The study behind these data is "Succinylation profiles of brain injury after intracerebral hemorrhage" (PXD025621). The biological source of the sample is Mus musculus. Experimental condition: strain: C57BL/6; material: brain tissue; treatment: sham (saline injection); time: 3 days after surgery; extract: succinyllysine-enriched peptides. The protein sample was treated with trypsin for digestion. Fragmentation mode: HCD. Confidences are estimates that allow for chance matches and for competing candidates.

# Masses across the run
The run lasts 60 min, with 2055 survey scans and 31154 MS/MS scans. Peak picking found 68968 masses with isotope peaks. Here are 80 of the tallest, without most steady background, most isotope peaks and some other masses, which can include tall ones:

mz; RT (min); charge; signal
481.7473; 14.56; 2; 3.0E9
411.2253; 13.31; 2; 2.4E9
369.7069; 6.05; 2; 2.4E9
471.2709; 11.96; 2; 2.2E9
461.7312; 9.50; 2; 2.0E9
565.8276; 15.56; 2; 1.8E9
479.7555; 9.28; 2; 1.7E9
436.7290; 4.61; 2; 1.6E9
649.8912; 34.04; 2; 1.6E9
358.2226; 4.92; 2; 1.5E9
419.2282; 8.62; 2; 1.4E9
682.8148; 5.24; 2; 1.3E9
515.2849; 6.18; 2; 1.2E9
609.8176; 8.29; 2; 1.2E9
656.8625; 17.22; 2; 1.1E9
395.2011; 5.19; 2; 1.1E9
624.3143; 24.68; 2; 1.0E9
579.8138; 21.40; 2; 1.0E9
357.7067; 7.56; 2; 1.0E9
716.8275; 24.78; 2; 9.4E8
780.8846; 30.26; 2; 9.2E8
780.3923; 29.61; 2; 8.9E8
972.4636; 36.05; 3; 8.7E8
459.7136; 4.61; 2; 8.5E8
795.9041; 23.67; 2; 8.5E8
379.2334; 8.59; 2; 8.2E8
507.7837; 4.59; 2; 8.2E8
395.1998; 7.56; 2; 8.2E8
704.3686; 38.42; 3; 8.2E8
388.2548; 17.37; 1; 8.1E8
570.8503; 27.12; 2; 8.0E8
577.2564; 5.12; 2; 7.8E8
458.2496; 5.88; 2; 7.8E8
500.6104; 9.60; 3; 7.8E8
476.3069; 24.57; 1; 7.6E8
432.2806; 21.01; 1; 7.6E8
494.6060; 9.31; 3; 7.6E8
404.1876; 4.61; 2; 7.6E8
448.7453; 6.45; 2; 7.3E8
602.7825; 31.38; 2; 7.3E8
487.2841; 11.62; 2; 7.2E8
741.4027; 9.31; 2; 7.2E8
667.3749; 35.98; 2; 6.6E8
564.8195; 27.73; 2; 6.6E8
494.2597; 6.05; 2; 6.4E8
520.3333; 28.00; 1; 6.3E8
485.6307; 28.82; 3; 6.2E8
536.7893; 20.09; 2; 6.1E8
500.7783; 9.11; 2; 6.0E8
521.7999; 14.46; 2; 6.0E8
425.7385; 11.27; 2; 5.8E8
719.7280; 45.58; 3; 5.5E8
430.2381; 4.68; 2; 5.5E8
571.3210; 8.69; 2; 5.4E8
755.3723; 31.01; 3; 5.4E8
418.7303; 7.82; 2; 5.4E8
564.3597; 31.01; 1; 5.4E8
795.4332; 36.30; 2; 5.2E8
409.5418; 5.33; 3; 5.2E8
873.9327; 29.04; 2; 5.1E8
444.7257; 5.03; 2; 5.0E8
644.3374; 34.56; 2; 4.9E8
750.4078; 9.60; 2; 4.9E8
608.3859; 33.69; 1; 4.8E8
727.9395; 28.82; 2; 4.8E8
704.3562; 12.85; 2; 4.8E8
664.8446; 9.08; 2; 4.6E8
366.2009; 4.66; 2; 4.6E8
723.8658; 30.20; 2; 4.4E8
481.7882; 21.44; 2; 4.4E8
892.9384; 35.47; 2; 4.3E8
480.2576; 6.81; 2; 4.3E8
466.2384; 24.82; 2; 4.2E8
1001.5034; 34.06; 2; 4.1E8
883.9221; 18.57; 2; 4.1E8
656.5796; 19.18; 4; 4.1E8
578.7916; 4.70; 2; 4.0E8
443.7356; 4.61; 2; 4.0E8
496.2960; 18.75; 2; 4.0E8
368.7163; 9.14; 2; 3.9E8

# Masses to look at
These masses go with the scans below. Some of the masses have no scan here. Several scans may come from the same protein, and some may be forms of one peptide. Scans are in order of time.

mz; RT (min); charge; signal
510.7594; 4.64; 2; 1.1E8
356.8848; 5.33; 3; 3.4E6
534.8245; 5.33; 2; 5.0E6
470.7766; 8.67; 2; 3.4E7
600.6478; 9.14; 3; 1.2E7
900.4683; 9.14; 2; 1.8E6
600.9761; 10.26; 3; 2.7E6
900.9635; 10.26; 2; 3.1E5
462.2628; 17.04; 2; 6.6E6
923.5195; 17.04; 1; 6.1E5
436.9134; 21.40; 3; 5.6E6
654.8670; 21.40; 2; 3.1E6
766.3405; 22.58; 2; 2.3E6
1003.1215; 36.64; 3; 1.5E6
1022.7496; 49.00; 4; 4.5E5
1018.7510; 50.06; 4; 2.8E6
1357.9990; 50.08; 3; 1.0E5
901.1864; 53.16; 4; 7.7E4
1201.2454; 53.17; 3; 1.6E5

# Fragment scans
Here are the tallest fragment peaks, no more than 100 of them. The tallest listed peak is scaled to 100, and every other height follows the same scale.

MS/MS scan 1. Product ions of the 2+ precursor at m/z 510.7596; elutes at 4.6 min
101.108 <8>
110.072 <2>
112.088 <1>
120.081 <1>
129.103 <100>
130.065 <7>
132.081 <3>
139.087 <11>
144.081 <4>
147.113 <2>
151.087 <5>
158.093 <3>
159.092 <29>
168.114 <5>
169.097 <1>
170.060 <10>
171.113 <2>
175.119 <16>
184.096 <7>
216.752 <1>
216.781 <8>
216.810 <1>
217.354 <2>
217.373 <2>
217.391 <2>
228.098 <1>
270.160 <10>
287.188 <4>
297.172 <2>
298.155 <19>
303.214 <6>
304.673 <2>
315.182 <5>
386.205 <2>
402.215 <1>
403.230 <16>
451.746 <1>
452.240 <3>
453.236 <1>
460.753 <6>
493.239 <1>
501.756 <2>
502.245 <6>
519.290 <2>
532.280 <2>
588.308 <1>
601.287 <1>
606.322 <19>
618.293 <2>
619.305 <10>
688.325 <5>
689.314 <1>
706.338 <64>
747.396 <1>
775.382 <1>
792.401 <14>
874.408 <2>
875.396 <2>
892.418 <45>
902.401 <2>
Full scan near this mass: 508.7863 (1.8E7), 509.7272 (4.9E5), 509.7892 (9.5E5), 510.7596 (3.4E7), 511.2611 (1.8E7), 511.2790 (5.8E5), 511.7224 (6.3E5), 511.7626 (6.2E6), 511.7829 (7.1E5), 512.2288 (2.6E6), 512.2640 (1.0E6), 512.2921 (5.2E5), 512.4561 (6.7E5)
Ranking: {"KWSSEK[+100.0160]R": "99%"}
Fragment annotation: 101.108 is a1, 112.088 is imm. R-NH3, 158.093 is y1-NH3, 159.092 is imm. W, 175.119 is y1, 287.188 is a2, 297.172 is b2-H2O, 298.155 is b2-NH3, 315.182 is b2, 386.205 is y2-NH3, 402.215 is b3, 403.230 is y2, 501.756 is precursor-H2O^2+, 502.245 is precursor-NH3^2+, 618.293 is b5, 619.305 is y4, 688.325 is y5-H2O, 689.314 is y5-NH3, 706.338 is y5, 874.408 is y6-H2O, 875.396 is y6-NH3, 892.418 is y6

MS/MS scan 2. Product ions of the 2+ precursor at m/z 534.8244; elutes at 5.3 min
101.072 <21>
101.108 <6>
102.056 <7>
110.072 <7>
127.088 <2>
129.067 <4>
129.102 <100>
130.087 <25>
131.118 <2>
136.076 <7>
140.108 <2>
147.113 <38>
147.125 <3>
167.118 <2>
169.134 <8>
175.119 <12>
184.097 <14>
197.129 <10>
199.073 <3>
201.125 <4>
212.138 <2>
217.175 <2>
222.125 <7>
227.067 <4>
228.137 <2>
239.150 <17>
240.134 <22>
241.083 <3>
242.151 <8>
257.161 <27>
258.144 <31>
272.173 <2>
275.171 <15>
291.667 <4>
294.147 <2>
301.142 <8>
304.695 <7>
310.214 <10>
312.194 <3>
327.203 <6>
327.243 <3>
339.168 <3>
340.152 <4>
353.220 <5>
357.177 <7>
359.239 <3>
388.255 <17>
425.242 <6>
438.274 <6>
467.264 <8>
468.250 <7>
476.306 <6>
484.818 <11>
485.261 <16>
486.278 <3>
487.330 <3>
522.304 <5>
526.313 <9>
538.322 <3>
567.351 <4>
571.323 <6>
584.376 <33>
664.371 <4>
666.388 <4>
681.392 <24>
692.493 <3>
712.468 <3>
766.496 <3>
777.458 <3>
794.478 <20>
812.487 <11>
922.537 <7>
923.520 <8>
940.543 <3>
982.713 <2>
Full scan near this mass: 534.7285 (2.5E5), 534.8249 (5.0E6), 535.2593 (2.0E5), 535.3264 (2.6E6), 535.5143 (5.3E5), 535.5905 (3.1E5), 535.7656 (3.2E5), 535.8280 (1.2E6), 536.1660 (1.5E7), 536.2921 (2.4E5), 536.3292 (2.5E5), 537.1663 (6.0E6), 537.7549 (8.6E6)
Ranking: {"KQK[+100.0160]PVLQK": "99%"}
Fragment annotation: 101.072 is imm. Q, 101.108 is a1, 129.102 is y1-H2O, 130.087 is y1-NH3, 147.113 is y1, 169.134 is internal PV-CO, 197.129 is internal PV, 239.150 is b2-H2O, 240.134 is b2-NH3, 242.151 is internal LQ, 257.161 is b2, 258.144 is y2-NH3, 275.171 is y2, 291.667 is b4^2+, 310.214 is internal PVL, 357.177 is internal QK[+100.0160], 388.255 is y3, 425.242 is internal K[+100.0160]PV, 438.274 is internal PVLQ, 467.264 is b3-H2O, 468.250 is b3-NH3, 487.330 is y4, 526.313 is precursor-NH3^2+, 538.322 is internal K[+100.0160]PVL, 567.351 is y5-NH3, 584.376 is y5, 664.371 is b5-NH3, 681.392 is b5, 777.458 is b6-NH3, 794.478 is b6, 812.487 is y6, 922.537 is b7, 923.520 is y7-NH3, 940.543 is y7

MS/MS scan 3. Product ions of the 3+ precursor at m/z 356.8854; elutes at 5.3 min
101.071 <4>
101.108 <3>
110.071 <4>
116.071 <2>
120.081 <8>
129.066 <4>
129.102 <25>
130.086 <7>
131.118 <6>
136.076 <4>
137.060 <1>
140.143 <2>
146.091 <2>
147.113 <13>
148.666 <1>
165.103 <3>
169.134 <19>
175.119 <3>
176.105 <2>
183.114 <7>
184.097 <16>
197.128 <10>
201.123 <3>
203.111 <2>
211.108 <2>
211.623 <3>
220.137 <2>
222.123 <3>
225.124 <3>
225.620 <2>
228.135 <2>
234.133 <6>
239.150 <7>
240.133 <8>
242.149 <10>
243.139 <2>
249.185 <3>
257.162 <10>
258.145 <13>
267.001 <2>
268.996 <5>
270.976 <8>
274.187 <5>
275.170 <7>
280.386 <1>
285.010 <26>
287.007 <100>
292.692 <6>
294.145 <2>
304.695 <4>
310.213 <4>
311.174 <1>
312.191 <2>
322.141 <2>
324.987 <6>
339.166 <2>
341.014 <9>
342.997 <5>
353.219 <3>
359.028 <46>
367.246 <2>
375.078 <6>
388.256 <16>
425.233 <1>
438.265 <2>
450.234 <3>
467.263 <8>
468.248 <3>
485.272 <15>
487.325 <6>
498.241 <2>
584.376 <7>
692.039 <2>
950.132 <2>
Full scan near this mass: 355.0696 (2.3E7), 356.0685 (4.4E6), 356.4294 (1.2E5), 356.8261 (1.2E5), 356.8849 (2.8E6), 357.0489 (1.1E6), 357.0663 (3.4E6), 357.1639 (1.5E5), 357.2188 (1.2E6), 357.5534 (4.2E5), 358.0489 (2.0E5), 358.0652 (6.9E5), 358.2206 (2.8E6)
The same neutral mass as scan 2, in a different charge state and at about the same time. Shared peaks include scan 2's b2, y1, y2, y3, y4 and y5.
Ranking: {"KQK[+100.0160]PVLQK": "98%"}
Fragment annotation: 101.071 is imm. Q, 101.108 is a1, 120.081 is b2-H2O^2+, 129.102 is y1-H2O, 130.086 is y1-NH3, 147.113 is y1, 234.133 is b3-H2O^2+, 239.150 is b2-H2O, 240.133 is b2-NH3, 243.139 is b3^2+, 257.162 is b2, 258.145 is y2-NH3, 275.170 is y2, 292.692 is y5^2+, 310.213 is internal PVL, 388.256 is y3, 467.263 is b3-H2O, 468.248 is b3-NH3, 485.272 is b3, 487.325 is y4, 584.376 is y5

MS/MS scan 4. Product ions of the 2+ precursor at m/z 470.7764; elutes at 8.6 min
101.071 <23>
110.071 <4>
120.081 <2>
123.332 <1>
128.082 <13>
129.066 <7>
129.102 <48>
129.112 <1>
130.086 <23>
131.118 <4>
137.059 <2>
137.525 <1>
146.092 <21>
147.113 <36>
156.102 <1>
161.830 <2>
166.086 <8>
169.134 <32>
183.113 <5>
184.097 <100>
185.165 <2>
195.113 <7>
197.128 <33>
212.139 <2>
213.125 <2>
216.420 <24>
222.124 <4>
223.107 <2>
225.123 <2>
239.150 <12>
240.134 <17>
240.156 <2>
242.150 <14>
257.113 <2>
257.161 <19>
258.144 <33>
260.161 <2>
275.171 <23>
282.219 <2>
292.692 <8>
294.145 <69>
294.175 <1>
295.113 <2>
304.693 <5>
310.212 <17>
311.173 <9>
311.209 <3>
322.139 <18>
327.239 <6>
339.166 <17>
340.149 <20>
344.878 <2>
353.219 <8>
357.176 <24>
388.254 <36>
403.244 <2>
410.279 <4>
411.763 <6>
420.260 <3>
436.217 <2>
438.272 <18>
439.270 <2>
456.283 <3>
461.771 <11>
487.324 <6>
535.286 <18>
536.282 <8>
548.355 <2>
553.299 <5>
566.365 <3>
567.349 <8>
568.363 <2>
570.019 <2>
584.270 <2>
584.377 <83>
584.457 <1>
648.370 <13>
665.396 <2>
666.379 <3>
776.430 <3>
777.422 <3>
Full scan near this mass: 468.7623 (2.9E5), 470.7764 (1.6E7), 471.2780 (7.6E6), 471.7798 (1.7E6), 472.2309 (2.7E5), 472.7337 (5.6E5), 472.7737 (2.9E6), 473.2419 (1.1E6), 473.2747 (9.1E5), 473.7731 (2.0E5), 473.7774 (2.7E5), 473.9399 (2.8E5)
Relative to scan 2, the neutral mass is about 128.10 Da lighter. The peaks in common include scan 2's y1, y2, y3, y4 and y5. Moved by the same mass: scan 2's b5 to 553.299 (b4 here), b6 to 666.379 (b5 here).
Ranking: {"QK[+100.0160]PVLQK": "99%"}
Fragment annotation: 101.071 is a1, 129.102 is y1-H2O, 130.086 is y1-NH3, 147.113 is y1, 169.134 is internal PV-CO, 197.128 is internal PV, 242.150 is internal LQ, 257.161 is y2-H2O, 258.144 is y2-NH3, 275.171 is y2, 292.692 is y5^2+, 310.212 is internal PVL, 339.166 is b2-H2O, 340.149 is b2-NH3, 357.176 is b2, 388.254 is y3, 436.217 is b3-H2O, 438.272 is internal PVLQ, 461.771 is precursor-H2O^2+, 487.324 is y4, 535.286 is b4-H2O, 553.299 is b4, 567.349 is y5-NH3, 584.377 is y5, 648.370 is b5-H2O, 666.379 is b5, 776.430 is b6-H2O

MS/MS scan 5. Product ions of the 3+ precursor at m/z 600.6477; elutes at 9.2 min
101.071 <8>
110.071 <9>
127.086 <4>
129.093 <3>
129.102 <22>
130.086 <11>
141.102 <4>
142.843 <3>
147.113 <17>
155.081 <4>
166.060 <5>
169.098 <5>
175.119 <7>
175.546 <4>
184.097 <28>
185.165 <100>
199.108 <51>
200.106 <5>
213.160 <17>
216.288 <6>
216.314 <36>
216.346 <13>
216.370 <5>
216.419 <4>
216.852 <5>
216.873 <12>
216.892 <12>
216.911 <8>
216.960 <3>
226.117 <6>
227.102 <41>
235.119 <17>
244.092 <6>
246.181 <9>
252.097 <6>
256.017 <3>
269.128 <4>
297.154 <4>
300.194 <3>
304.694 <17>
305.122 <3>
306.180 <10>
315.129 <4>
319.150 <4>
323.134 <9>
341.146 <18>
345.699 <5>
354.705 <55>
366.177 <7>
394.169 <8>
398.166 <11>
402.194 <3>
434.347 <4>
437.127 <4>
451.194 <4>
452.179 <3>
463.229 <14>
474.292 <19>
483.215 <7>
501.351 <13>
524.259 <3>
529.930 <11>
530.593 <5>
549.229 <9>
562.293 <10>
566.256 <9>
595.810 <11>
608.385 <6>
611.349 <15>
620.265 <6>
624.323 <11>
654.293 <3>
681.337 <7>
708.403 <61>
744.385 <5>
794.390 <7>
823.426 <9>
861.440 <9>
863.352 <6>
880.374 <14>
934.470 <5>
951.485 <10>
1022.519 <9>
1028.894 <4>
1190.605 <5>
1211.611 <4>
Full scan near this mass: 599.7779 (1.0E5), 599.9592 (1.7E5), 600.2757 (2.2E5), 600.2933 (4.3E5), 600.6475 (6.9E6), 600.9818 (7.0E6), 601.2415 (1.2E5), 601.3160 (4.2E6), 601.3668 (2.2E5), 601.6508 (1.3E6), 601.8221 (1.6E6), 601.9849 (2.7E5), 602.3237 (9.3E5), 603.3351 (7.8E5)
Ranking: {"VIPENGPAAQDPHK[+100.0160]VK": "99%"}
Fragment annotation: 101.071 is imm. Q, 110.071 is imm. H, 127.086 is internal GP-CO, 129.102 is y1-H2O, 130.086 is y1-NH3, 141.102 is internal PA-CO, 147.113 is y1, 155.081 is internal GP, 169.098 is internal PA, 185.165 is a2, 199.108 is internal PE-CO, 213.160 is b2, 226.117 is internal GPA, 227.102 is internal PE, 235.119 is internal PH, 244.092 is internal EN, 246.181 is y2, 297.154 is internal GPAA, 306.180 is y4^2+, 315.129 is internal AQD, 323.134 is internal PEN-H2O, 341.146 is internal PEN, 354.705 is y5^2+, 366.177 is internal HK[+100.0160], 398.166 is internal PENG, 463.229 is internal PHK[+100.0160], 474.292 is y3, 483.215 is internal PAAQD, 529.930 is y14^3+, 566.256 is internal PENGPA, 595.810 is y10^2+, 611.349 is y4, 624.323 is y11^2+, 681.337 is y12^2+, 708.403 is y5, 794.390 is y14^2+, 823.426 is y6, 934.470 is y7-NH3, 951.485 is y7, 1022.519 is y8, 1190.605 is y10

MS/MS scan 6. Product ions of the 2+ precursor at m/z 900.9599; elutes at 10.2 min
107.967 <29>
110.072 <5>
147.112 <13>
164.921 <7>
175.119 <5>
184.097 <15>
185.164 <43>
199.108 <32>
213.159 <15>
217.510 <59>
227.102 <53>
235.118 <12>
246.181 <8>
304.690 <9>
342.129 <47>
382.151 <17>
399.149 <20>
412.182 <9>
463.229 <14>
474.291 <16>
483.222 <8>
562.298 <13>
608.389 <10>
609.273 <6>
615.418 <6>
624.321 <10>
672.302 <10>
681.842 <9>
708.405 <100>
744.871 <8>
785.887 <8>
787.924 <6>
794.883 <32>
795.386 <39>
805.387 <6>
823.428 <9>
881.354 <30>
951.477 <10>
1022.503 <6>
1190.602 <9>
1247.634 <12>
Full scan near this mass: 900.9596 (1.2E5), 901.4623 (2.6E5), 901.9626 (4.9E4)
Relative to scan 5, this peptide measures about 0.98 Da heavier. Shared peaks include scan 5's b2, y1, y2, y3, y5, y6, y10 and y11^2+. Moved by the same mass, divided by the ion's charge: scan 5's y14^2+ to 794.883.
Ranking: {"VIPEN[+0.9840]GPAAQDPHK[+100.0160]VK": "90%"}
Fragment annotation: 110.072 is imm. H, 147.112 is y1, 185.164 is a2, 213.159 is b2, 246.181 is y2, 342.129 is internal PEN[+0.9840], 399.149 is internal PEN[+0.9840]G, 412.182 is internal AQDP, 463.229 is internal PHK[+100.0160], 474.291 is y3, 483.222 is internal PAAQD, 562.298 is internal PHK[+100.0160]V, 624.321 is y11^2+, 708.405 is y5, 794.883 is y14^2+, 795.386 is y14^2+ 13C, 823.428 is y6, 1190.602 is y10, 1247.634 is y11

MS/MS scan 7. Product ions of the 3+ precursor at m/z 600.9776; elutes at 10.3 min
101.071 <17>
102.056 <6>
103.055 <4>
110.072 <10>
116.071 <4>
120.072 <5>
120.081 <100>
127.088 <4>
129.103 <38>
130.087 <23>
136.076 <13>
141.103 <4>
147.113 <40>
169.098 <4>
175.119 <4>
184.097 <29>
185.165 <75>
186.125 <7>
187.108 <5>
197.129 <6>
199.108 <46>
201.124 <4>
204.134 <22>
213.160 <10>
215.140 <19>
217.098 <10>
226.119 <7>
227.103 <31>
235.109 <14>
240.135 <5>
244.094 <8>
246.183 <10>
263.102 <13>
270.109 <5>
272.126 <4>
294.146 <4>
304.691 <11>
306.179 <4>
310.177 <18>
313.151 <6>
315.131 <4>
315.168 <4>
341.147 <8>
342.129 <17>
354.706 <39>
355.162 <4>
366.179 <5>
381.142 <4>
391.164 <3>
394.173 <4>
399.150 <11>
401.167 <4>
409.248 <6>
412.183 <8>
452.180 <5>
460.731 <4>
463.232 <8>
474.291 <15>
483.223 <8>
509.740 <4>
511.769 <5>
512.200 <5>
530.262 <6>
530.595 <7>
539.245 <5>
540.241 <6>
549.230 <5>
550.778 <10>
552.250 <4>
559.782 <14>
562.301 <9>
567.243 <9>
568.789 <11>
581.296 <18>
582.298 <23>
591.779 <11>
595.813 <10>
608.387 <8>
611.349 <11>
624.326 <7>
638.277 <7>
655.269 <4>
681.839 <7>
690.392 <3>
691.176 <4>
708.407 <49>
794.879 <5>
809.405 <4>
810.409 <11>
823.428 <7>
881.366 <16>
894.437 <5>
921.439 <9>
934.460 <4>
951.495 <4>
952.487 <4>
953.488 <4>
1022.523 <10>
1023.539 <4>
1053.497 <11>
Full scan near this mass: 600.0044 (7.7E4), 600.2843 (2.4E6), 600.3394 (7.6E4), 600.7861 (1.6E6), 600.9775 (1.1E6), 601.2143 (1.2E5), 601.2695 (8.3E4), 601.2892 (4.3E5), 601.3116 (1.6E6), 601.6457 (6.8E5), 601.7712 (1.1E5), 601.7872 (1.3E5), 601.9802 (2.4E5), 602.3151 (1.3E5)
Same neutral mass as scan 6, at another charge and at about the same time. The peaks in common include scan 6's b2, y1, y2, y3, y5, y6, y11^2+ and y14^2+.
Ranking: {"VIPEN[+0.9840]GPAAQDPHK[+100.0160]VK": "90%"}
Fragment annotation: 101.071 is imm. Q, 102.056 is imm. E, 110.072 is imm. H, 129.103 is y1-H2O, 130.087 is y1-NH3, 147.113 is y1, 185.165 is a2, 213.160 is b2, 226.119 is internal GPA, 240.135 is internal PAA, 246.183 is y2, 270.109 is internal N[+0.9840]GP, 306.179 is y4^2+, 315.131 is internal AQD, 341.147 is internal QDP, 342.129 is internal PEN[+0.9840], 354.706 is y5^2+, 399.150 is internal PEN[+0.9840]G, 412.183 is internal AQDP, 463.232 is internal PHK[+100.0160], 474.291 is y3, 483.223 is internal PAAQD, 511.769 is y8^2+, 530.262 is y14^3+, 530.595 is y14^3+ 13C, 562.301 is internal PHK[+100.0160]V, 567.243 is internal PEN[+0.9840]GPA, 595.813 is y10^2+, 611.349 is y4, 624.326 is y11^2+, 681.839 is y12^2+, 708.407 is y5, 794.879 is y14^2+, 823.428 is y6, 934.460 is y7-NH3, 951.495 is y7, 1022.523 is y8

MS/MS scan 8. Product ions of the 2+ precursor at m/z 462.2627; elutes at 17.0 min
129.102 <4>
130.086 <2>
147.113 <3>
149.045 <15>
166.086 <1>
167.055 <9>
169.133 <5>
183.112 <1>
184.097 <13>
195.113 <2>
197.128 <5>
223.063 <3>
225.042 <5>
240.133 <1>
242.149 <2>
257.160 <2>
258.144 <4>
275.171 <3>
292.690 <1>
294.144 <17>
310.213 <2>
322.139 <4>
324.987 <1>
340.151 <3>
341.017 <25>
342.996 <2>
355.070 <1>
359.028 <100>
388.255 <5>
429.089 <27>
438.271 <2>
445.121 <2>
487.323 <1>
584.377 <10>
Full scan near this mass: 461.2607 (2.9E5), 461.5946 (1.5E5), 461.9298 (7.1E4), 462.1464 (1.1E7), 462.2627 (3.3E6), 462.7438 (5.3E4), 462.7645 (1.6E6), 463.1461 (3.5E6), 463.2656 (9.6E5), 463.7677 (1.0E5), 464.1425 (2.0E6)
Relative to scan 4, the neutral mass is about 17.03 Da lighter. Recurring here: that scan's y1, y2, y3, y4, y5 and y5^2+. Moved by the same mass: that scan's b2 to 340.151.
Ranking: {"[-17.0265]-QK[+100.0160]PVLQK": "90%"}
Fragment annotation: 129.102 is y1-H2O, 130.086 is y1-NH3, 147.113 is y1, 257.160 is y2-H2O, 258.144 is y2-NH3, 275.171 is y2, 292.690 is y5^2+, 322.139 is b2-H2O, 340.151 is b2, 388.255 is y3, 487.323 is y4, 584.377 is y5

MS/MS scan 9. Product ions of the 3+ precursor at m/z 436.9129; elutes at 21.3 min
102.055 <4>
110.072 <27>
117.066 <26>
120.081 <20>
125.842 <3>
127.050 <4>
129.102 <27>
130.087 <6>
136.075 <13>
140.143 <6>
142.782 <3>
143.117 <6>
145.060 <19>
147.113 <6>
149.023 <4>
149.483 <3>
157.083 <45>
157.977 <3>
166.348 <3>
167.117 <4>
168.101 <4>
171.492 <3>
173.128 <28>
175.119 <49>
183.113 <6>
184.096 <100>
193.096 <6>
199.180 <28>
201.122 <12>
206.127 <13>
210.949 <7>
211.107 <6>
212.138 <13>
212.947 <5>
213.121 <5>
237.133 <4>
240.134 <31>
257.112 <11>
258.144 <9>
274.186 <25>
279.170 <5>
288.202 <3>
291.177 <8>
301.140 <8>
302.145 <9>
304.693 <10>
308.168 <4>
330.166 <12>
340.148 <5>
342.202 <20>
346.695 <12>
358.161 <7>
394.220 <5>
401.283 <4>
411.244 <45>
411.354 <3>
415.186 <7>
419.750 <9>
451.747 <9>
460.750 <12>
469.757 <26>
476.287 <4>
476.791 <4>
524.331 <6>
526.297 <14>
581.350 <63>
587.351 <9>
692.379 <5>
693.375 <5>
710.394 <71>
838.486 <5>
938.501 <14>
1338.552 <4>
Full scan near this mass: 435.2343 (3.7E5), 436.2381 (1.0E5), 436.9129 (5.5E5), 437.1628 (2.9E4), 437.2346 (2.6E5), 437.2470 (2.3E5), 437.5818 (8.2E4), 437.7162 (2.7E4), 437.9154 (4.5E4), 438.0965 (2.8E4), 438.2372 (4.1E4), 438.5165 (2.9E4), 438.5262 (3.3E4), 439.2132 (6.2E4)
Ranking: {"GSLLK[+100.0160]EGIHVR": "90%"}
Fragment annotation: 102.055 is imm. E, 110.072 is imm. H, 117.066 is a2, 127.050 is b2-H2O, 145.060 is b2, 173.128 is internal SL-CO, 175.119 is y1, 183.113 is internal SL-H2O, 201.122 is internal SL, 206.127 is y3^2+, 237.133 is internal HV, 240.134 is b3-H2O, 258.144 is b3, 274.186 is y2, 291.177 is y5^2+, 330.166 is internal K[+100.0160]E-CO, 340.148 is internal K[+100.0160]E-H2O, 342.202 is internal LK[+100.0160], 346.695 is y6-H2O^2+, 358.161 is internal K[+100.0160]E, 394.220 is y3-NH3, 411.244 is y3, 460.750 is y7-H2O^2+, 469.757 is y7^2+, 524.331 is y4, 526.297 is y8^2+, 581.350 is y5, 692.379 is y6-H2O, 710.394 is y6, 938.501 is y7

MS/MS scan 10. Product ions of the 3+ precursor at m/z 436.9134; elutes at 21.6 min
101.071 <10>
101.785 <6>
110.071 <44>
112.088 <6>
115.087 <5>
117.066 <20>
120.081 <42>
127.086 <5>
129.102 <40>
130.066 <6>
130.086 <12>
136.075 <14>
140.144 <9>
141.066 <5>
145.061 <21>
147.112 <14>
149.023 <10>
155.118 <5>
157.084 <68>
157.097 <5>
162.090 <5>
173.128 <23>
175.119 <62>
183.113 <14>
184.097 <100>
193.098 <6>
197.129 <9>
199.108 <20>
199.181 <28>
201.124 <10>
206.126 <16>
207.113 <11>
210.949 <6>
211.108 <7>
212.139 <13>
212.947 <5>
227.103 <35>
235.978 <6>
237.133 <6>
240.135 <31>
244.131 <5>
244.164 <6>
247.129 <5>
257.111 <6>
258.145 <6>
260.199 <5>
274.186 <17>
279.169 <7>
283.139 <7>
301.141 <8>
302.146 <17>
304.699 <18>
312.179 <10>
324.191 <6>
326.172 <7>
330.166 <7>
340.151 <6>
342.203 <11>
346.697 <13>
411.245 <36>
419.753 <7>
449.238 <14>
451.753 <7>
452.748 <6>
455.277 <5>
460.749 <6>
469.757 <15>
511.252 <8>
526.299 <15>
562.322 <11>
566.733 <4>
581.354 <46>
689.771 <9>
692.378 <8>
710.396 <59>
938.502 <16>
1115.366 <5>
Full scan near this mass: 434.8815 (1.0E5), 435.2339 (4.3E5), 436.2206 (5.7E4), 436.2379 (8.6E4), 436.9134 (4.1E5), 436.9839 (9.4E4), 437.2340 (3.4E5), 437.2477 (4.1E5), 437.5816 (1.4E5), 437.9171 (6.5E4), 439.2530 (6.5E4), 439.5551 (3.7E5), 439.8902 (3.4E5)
The same precursor as scan 9 and at about the same time. Shared peaks include scan 9's y2, y3, y3^2+, y5, y6, y7, y7^2+ and y8^2+.
Ranking: {"GSLLK[+100.0160]EGIHVR": "90%"}
Fragment annotation: 110.071 is imm. H, 112.088 is imm. R-NH3, 117.066 is a2, 145.061 is b2, 175.119 is y1, 206.126 is y3^2+, 240.135 is b3-H2O, 258.145 is b3, 274.186 is y2, 346.697 is y6-H2O^2+, 411.245 is y3, 460.749 is y7-H2O^2+, 469.757 is y7^2+, 526.299 is y8^2+, 581.354 is y5, 692.378 is y6-H2O, 710.396 is y6, 938.502 is y7

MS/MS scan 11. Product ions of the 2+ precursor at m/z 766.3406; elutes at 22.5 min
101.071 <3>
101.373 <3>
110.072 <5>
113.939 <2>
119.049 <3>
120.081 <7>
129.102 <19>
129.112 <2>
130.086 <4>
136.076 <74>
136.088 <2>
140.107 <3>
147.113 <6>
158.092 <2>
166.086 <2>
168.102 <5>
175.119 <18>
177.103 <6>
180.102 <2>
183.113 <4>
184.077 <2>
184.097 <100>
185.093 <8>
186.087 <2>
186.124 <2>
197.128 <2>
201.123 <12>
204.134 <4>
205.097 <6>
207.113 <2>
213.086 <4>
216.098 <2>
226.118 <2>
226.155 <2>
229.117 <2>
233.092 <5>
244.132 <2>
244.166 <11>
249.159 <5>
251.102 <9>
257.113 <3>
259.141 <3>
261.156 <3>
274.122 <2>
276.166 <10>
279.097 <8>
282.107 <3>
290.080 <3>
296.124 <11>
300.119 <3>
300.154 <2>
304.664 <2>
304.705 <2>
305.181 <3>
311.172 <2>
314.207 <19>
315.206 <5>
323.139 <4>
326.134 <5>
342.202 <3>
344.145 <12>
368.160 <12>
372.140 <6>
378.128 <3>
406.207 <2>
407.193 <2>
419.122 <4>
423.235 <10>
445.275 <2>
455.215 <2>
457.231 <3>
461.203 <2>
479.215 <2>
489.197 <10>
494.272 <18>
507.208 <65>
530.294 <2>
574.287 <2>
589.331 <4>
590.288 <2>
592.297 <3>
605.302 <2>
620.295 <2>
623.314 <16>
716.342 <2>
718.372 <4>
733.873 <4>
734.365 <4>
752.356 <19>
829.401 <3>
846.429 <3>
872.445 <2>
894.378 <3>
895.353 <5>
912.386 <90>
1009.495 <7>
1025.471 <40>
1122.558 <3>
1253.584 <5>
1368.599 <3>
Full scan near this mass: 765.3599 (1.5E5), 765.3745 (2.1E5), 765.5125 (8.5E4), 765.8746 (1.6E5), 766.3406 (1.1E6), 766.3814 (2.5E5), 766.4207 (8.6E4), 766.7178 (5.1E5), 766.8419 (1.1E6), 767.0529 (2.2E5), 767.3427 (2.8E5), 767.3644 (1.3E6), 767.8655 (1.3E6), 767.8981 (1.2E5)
Ranking: {"YDK[+100.0160]IC[+57.0215]EEAFTR": "99%"}
Fragment annotation: 120.081 is imm. F, 129.112 is imm. R, 136.076 is imm. Y, 158.092 is y1-NH3, 175.119 is y1, 251.102 is a2, 259.141 is y2-NH3, 274.122 is internal IC[+57.0215], 276.166 is y2, 279.097 is b2, 290.080 is internal C[+57.0215]E, 314.207 is internal K[+100.0160]I-CO, 342.202 is internal K[+100.0160]I, 344.145 is internal DK[+100.0160], 406.207 is y3-NH3, 419.122 is internal C[+57.0215]EE, 423.235 is y3, 457.231 is internal DK[+100.0160]I, 479.215 is a3, 489.197 is b3-H2O, 494.272 is y4, 507.208 is b3, 592.297 is a4, 605.302 is y5-H2O, 620.295 is b4, 623.314 is y5, 752.356 is y6, 894.378 is y7-H2O, 895.353 is y7-NH3, 912.386 is y7, 1025.471 is y8, 1253.584 is y9, 1368.599 is y10

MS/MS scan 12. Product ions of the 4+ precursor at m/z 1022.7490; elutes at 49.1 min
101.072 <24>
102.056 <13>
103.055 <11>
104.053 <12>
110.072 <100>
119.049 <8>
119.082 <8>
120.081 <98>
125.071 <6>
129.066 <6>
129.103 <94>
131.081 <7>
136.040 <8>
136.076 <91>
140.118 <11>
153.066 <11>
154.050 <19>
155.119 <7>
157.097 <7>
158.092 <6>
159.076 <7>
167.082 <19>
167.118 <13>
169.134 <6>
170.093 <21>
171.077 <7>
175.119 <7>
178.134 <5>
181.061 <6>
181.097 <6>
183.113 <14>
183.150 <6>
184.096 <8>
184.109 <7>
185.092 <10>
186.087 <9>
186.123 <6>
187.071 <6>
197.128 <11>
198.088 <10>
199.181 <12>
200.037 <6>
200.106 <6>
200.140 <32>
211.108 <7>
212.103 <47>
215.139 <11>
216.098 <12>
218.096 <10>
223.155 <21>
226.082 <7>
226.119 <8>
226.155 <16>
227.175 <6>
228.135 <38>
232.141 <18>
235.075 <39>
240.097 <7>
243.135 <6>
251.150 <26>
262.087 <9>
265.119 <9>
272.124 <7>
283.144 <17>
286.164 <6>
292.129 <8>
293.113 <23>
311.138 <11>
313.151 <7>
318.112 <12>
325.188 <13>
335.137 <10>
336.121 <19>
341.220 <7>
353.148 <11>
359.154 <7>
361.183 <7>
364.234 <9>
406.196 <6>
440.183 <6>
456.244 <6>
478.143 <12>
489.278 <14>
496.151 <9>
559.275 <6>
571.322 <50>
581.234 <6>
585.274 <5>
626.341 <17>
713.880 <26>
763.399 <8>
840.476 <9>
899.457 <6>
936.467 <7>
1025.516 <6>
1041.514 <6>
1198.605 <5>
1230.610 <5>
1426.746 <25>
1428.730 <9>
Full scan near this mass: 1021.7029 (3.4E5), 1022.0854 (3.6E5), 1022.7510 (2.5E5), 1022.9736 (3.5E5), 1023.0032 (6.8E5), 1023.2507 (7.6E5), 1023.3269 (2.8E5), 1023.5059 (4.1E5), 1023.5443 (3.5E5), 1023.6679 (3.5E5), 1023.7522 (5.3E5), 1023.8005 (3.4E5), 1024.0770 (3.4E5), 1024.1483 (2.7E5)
Ranking: {"SM[+15.9949]TC[+57.0215]PSTGLEEDVLFHIGK[+100.0160]VASSVPVENFTIHGGLSR": "90%"}
Fragment annotation: 102.056 is imm. E, 104.053 is imm. M, 110.072 is imm. H, 120.081 is imm. F, 158.092 is y1-NH3, 171.077 is b2-CH4SO, 175.119 is y1, 228.135 is internal GGL, 235.075 is b2, 272.124 is b3-CH4SO, 318.112 is b3-H2O, 336.121 is b3, 456.244 is internal GK[+100.0160]VA, 478.143 is b4-H2O, 489.278 is y5, 496.151 is b4, 626.341 is y6, 713.880 is y13^2+, 763.399 is y14^2+, 840.476 is y8, 1230.610 is y11, 1426.746 is y13

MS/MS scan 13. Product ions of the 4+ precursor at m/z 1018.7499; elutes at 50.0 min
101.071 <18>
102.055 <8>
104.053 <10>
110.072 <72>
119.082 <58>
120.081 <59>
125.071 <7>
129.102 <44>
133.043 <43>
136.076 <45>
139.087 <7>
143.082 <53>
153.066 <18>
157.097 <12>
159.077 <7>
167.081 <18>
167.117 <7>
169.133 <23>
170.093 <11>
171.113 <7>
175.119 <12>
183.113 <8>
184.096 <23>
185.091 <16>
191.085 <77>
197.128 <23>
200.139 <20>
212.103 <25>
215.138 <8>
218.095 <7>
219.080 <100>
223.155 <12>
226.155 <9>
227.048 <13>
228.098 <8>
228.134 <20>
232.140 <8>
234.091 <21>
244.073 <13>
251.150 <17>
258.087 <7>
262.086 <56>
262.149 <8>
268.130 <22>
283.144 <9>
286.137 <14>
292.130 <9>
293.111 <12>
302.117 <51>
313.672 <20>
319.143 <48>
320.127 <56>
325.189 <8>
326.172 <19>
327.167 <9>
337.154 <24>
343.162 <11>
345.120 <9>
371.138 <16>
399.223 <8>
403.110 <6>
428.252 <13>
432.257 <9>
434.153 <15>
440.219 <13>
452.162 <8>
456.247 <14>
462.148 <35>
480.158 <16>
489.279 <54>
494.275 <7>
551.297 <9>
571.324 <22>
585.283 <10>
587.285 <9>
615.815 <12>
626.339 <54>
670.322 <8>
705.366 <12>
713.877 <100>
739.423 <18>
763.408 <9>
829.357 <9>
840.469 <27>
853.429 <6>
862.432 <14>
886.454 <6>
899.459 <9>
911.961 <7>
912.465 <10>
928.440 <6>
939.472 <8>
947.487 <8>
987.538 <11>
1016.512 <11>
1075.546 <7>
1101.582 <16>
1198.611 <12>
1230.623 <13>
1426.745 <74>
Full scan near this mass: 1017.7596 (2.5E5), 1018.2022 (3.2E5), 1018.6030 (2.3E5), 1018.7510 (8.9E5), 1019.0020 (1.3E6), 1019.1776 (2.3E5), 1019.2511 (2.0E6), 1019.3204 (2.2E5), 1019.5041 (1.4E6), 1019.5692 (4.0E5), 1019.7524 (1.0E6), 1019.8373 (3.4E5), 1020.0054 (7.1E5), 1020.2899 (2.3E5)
Relative to scan 12, the neutral mass is about 16.00 Da lighter. The peaks in common include scan 12's y1, y5, y6, y8, y11, y13, y13^2+ and y14^2+. Moved by the same mass: scan 12's b2 to 219.080, b3 to 320.127, b4 to 480.158.
Ranking: {"SMTC[+57.0215]PSTGLEEDVLFHIGK[+100.0160]VASSVPVENFTIHGGLSR": "90%"}
Fragment annotation: 102.055 is imm. E, 104.053 is imm. M, 110.072 is imm. H, 120.081 is imm. F, 133.043 is imm. C(cam), 157.097 is internal PS-CO, 159.077 is internal TG, 167.081 is internal PS-H2O, 169.133 is internal VP-CO, 171.113 is internal GL, 175.119 is y1, 185.091 is internal PS, 191.085 is a2, 197.128 is internal VP, 215.138 is internal TI, 219.080 is b2, 223.155 is internal HI-CO, 228.134 is internal GGL, 234.091 is internal TC[+57.0215]-CO, 244.073 is internal TC[+57.0215]-H2O, 251.150 is internal HI, 262.086 is internal TC[+57.0215], 262.149 is y2, 286.137 is internal GK[+100.0160], 292.130 is a3, 302.117 is b3-H2O, 313.672 is y6^2+, 320.127 is b3, 326.172 is internal PVE, 343.162 is internal VEN, 345.120 is internal C[+57.0215]PS, 399.223 is internal IGK[+100.0160], 432.257 is y4, 452.162 is a4, 456.247 is internal GK[+100.0160]VA, 462.148 is b4-H2O, 480.158 is b4, 489.279 is y5, 494.275 is y9^2+, 551.297 is y10^2+, 587.285 is internal PVENF, 615.815 is y11^2+, 626.339 is y6, 705.366 is y13-NH3^2+, 713.877 is y13^2+, 739.423 is y7, 763.408 is y14^2+, 840.469 is y8, 987.538 is y9, 1101.582 is y10, 1230.623 is y11, 1426.745 is y13

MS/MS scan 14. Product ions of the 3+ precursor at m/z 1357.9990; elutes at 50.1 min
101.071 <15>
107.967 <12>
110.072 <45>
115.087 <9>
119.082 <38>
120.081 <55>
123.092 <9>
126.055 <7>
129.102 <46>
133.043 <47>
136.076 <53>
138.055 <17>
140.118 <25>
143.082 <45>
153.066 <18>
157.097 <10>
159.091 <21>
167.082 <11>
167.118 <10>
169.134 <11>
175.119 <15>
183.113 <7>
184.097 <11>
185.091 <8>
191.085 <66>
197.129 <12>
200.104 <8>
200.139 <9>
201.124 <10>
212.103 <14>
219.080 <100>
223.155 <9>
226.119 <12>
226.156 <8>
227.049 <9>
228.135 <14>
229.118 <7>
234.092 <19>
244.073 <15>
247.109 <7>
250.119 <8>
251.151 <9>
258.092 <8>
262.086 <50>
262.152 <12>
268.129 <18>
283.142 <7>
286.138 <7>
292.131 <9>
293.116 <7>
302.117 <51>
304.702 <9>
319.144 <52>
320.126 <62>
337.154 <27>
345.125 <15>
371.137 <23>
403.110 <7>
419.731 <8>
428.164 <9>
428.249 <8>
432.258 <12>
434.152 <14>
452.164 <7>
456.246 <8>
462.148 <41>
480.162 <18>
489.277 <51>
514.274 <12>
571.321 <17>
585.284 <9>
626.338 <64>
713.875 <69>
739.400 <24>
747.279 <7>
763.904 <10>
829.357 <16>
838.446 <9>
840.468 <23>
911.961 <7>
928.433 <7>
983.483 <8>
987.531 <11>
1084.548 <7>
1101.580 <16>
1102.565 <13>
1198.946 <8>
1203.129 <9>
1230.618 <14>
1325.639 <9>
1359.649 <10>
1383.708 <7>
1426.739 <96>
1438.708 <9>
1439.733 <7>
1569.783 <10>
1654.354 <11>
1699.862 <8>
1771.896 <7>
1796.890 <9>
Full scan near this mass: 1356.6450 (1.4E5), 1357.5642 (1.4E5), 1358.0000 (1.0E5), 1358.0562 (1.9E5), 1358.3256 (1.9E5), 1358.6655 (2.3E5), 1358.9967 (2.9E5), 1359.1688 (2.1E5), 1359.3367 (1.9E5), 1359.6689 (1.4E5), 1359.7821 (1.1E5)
The same neutral mass as scan 13, in a different charge state and at about the same time. Recurring here: scan 13's y5, y6, y8, y9, y10, y11, y13 and y13^2+.
Ranking: {"SMTC[+57.0215]PSTGLEEDVLFHIGK[+100.0160]VASSVPVENFTIHGGLSR": "90%"}
Fragment annotation: 110.072 is imm. H, 120.081 is imm. F, 133.043 is imm. C(cam), 157.097 is internal PS-CO, 167.082 is internal PS-H2O, 169.134 is internal VP-CO, 175.119 is y1, 183.113 is internal LS-H2O, 185.091 is internal PS, 191.085 is a2, 197.129 is internal VP, 201.124 is internal LS, 219.080 is b2, 223.155 is internal HI-CO, 228.135 is internal GGL, 229.118 is internal VE, 234.092 is internal TC[+57.0215]-CO, 244.073 is internal TC[+57.0215]-H2O, 251.151 is internal HI, 258.092 is internal C[+57.0215]P, 262.086 is internal TC[+57.0215], 262.152 is y2, 286.138 is internal GK[+100.0160], 292.131 is a3, 302.117 is b3-H2O, 320.126 is b3, 345.125 is internal C[+57.0215]PS, 432.258 is y4, 452.164 is a4, 456.246 is internal GK[+100.0160]VA, 462.148 is b4-H2O, 480.162 is b4, 489.277 is y5, 585.284 is internal PSTGLE, 626.338 is y6, 713.875 is y13^2+, 747.279 is b7-H2O, 840.468 is y8, 987.531 is y9, 1084.548 is y10-NH3, 1101.580 is y10, 1203.129 is y22^2+, 1230.618 is y11, 1426.739 is y13, 1654.354 is y30^2+, 1699.862 is y16

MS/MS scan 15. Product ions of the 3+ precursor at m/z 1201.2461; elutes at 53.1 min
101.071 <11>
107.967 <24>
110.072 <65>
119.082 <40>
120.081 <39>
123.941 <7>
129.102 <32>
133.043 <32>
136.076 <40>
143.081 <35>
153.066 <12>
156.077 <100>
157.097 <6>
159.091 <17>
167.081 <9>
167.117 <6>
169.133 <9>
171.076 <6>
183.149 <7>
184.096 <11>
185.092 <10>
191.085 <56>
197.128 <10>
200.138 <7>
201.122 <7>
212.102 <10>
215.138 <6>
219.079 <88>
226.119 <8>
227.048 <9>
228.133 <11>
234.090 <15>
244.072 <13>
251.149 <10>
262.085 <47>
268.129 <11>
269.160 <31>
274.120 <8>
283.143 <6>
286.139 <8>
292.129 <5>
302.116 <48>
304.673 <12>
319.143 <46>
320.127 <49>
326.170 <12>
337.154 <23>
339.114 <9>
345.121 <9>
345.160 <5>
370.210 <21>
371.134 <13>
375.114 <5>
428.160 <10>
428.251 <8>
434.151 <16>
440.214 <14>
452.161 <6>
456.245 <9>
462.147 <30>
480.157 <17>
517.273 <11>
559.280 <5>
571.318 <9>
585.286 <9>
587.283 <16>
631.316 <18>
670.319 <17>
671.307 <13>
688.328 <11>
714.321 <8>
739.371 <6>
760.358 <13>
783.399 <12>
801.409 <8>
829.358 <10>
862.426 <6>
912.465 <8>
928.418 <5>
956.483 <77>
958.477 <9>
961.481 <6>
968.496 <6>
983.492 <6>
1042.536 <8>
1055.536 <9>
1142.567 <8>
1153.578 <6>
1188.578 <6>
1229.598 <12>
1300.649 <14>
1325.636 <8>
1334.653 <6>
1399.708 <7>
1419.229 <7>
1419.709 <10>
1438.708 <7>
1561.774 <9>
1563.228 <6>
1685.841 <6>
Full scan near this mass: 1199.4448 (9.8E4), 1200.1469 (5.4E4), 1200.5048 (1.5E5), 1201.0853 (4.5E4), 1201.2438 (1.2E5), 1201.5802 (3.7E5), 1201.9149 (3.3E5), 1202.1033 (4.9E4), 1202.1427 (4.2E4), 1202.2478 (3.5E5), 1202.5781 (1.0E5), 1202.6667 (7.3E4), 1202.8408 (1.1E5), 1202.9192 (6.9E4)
Relative to scan 13, the neutral mass is about 470.25 Da lighter. The peaks in common include that scan's b2, b3 and b4. Shifted by that mass: that scan's y8 to 370.210 (y3 here), y9 to 517.273 (y4 here), y10 to 631.316 (y5 here), y11 to 760.358 (y6 here), y13 to 956.483 (y8 here).
Ranking: {"SMTC[+57.0215]PSTGLEEDVLFHIGK[+100.0160]VASSVPVENFTIH": "90%"}
Fragment annotation: 110.072 is imm. H, 120.081 is imm. F, 133.043 is imm. C(cam), 156.077 is y1, 157.097 is internal PS-CO, 167.081 is internal PS-H2O, 169.133 is internal VP-CO, 185.092 is internal PS, 191.085 is a2, 197.128 is internal VP, 215.138 is internal TI, 219.079 is b2, 234.090 is internal TC[+57.0215]-CO, 244.072 is internal TC[+57.0215]-H2O, 251.149 is y2-H2O, 262.085 is internal TC[+57.0215], 269.160 is y2, 286.139 is internal GK[+100.0160], 292.129 is a3, 302.116 is b3-H2O, 320.127 is b3, 326.170 is internal PVE, 345.121 is internal C[+57.0215]PS, 370.210 is y3, 440.214 is internal PVEN, 452.161 is a4, 456.245 is internal GK[+100.0160]VA, 462.147 is b4-H2O, 480.157 is b4, 517.273 is y4, 585.286 is internal PSTGLE, 587.283 is internal PVENF, 631.316 is y5, 688.328 is internal PVENFT, 760.358 is y6, 956.483 is y8, 1055.536 is y9, 1142.567 is y10, 1229.598 is y11, 1300.649 is y12, 1325.636 is y23-NH3^2+, 1399.708 is y13, 1419.229 is y25^2+, 1561.774 is y28^2+

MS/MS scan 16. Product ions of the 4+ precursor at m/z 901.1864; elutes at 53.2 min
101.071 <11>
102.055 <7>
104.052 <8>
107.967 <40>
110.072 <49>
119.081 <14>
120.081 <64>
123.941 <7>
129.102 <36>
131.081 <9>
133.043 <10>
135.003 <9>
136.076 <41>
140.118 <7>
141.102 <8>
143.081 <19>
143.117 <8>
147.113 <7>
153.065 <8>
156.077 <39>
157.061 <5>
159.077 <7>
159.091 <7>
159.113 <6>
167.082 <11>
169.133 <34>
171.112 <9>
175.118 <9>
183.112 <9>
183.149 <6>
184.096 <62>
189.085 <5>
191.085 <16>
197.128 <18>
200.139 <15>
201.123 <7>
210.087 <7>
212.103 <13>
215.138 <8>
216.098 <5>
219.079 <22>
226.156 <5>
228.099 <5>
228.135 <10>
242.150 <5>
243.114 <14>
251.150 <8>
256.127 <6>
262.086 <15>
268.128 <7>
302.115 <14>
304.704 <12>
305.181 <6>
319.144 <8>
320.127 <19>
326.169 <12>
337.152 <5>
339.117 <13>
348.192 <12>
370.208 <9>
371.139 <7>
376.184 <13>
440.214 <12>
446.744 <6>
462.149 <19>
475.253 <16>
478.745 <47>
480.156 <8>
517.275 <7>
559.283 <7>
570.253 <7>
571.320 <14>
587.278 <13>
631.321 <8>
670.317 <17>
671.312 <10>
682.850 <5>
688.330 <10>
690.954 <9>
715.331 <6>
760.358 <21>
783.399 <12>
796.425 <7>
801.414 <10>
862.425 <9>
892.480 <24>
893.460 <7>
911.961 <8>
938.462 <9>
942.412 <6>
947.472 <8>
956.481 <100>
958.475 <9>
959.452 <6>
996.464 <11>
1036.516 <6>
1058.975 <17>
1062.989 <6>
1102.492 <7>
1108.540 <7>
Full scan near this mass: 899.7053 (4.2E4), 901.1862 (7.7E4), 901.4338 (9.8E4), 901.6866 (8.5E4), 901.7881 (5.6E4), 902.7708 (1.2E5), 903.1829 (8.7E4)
Ranking: {"SMTC[+57.0215]PSTGLEEDVLFHIGK[+100.0160]VASSVPVENFTIH": "40%", "other": "60%"}
Fragment annotation: 102.055 is imm. E, 104.052 is imm. M, 110.072 is imm. H, 120.081 is imm. F, 133.043 is imm. C(cam), 156.077 is y1, 191.085 is a2, 219.079 is b2, 251.150 is y2-H2O, 302.115 is b3-H2O, 320.127 is b3, 326.169 is internal PVE, 370.208 is y3, 440.214 is internal PVEN, 462.149 is b4-H2O, 475.253 is internal DVLF, 478.745 is y8^2+, 480.156 is b4, 517.275 is y4, 587.278 is internal PVENF, 631.321 is y5, 688.330 is internal PVENFT, 760.358 is y6, 938.462 is y8-H2O, 956.481 is y8

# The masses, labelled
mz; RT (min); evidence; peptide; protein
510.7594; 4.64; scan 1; KWSSEK[+100.0160]R; Ogdh
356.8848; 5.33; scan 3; KQK[+100.0160]PVLQK; Ogdh
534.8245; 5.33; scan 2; KQK[+100.0160]PVLQK; Ogdh
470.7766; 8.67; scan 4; QK[+100.0160]PVLQK; Ogdh
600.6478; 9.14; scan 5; VIPENGPAAQDPHK[+100.0160]VK; Ogdh
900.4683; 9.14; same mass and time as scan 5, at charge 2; VIPENGPAAQDPHK[+100.0160]VK; Ogdh
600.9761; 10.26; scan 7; VIPEN[+0.9840]GPAAQDPHK[+100.0160]VK; Ogdh
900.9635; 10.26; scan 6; VIPEN[+0.9840]GPAAQDPHK[+100.0160]VK; Ogdh
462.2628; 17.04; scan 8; [-17.0265]-QK[+100.0160]PVLQK; Ogdh
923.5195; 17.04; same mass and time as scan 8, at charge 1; [-17.0265]-QK[+100.0160]PVLQK; Ogdh
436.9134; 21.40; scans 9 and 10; GSLLK[+100.0160]EGIHVR; Ogdh
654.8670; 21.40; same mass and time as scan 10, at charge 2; GSLLK[+100.0160]EGIHVR; Ogdh
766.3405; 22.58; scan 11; YDK[+100.0160]IC[+57.0215]EEAFTR; Ogdh
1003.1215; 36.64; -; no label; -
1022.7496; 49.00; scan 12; SM[+15.9949]TC[+57.0215]PSTGLEEDVLFHIGK[+100.0160]VASSVPVENFTIHGGLSR; Ogdh
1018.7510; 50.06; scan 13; SMTC[+57.0215]PSTGLEEDVLFHIGK[+100.0160]VASSVPVENFTIHGGLSR; Ogdh
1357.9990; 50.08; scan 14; SMTC[+57.0215]PSTGLEEDVLFHIGK[+100.0160]VASSVPVENFTIHGGLSR; Ogdh
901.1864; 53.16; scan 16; SMTC[+57.0215]PSTGLEEDVLFHIGK[+100.0160]VASSVPVENFTIH (only a guess); Ogdh, if the peptide is right
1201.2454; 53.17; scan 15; SMTC[+57.0215]PSTGLEEDVLFHIGK[+100.0160]VASSVPVENFTIH; Ogdh

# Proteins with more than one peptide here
- Scans 1, 2, 3, 4, 5, 6, 7, 8, 9, 10, 11, 12, 13, 14 and 15: 8 peptides of 2-oxoglutarate dehydrogenase complex component E1 (Ogdh, Q60597). These scans cover residues 271-277, 532-539, 562-572, 601-637, 662-672 and 884-899 of its 1023 residues. Scan 16 may belong here too.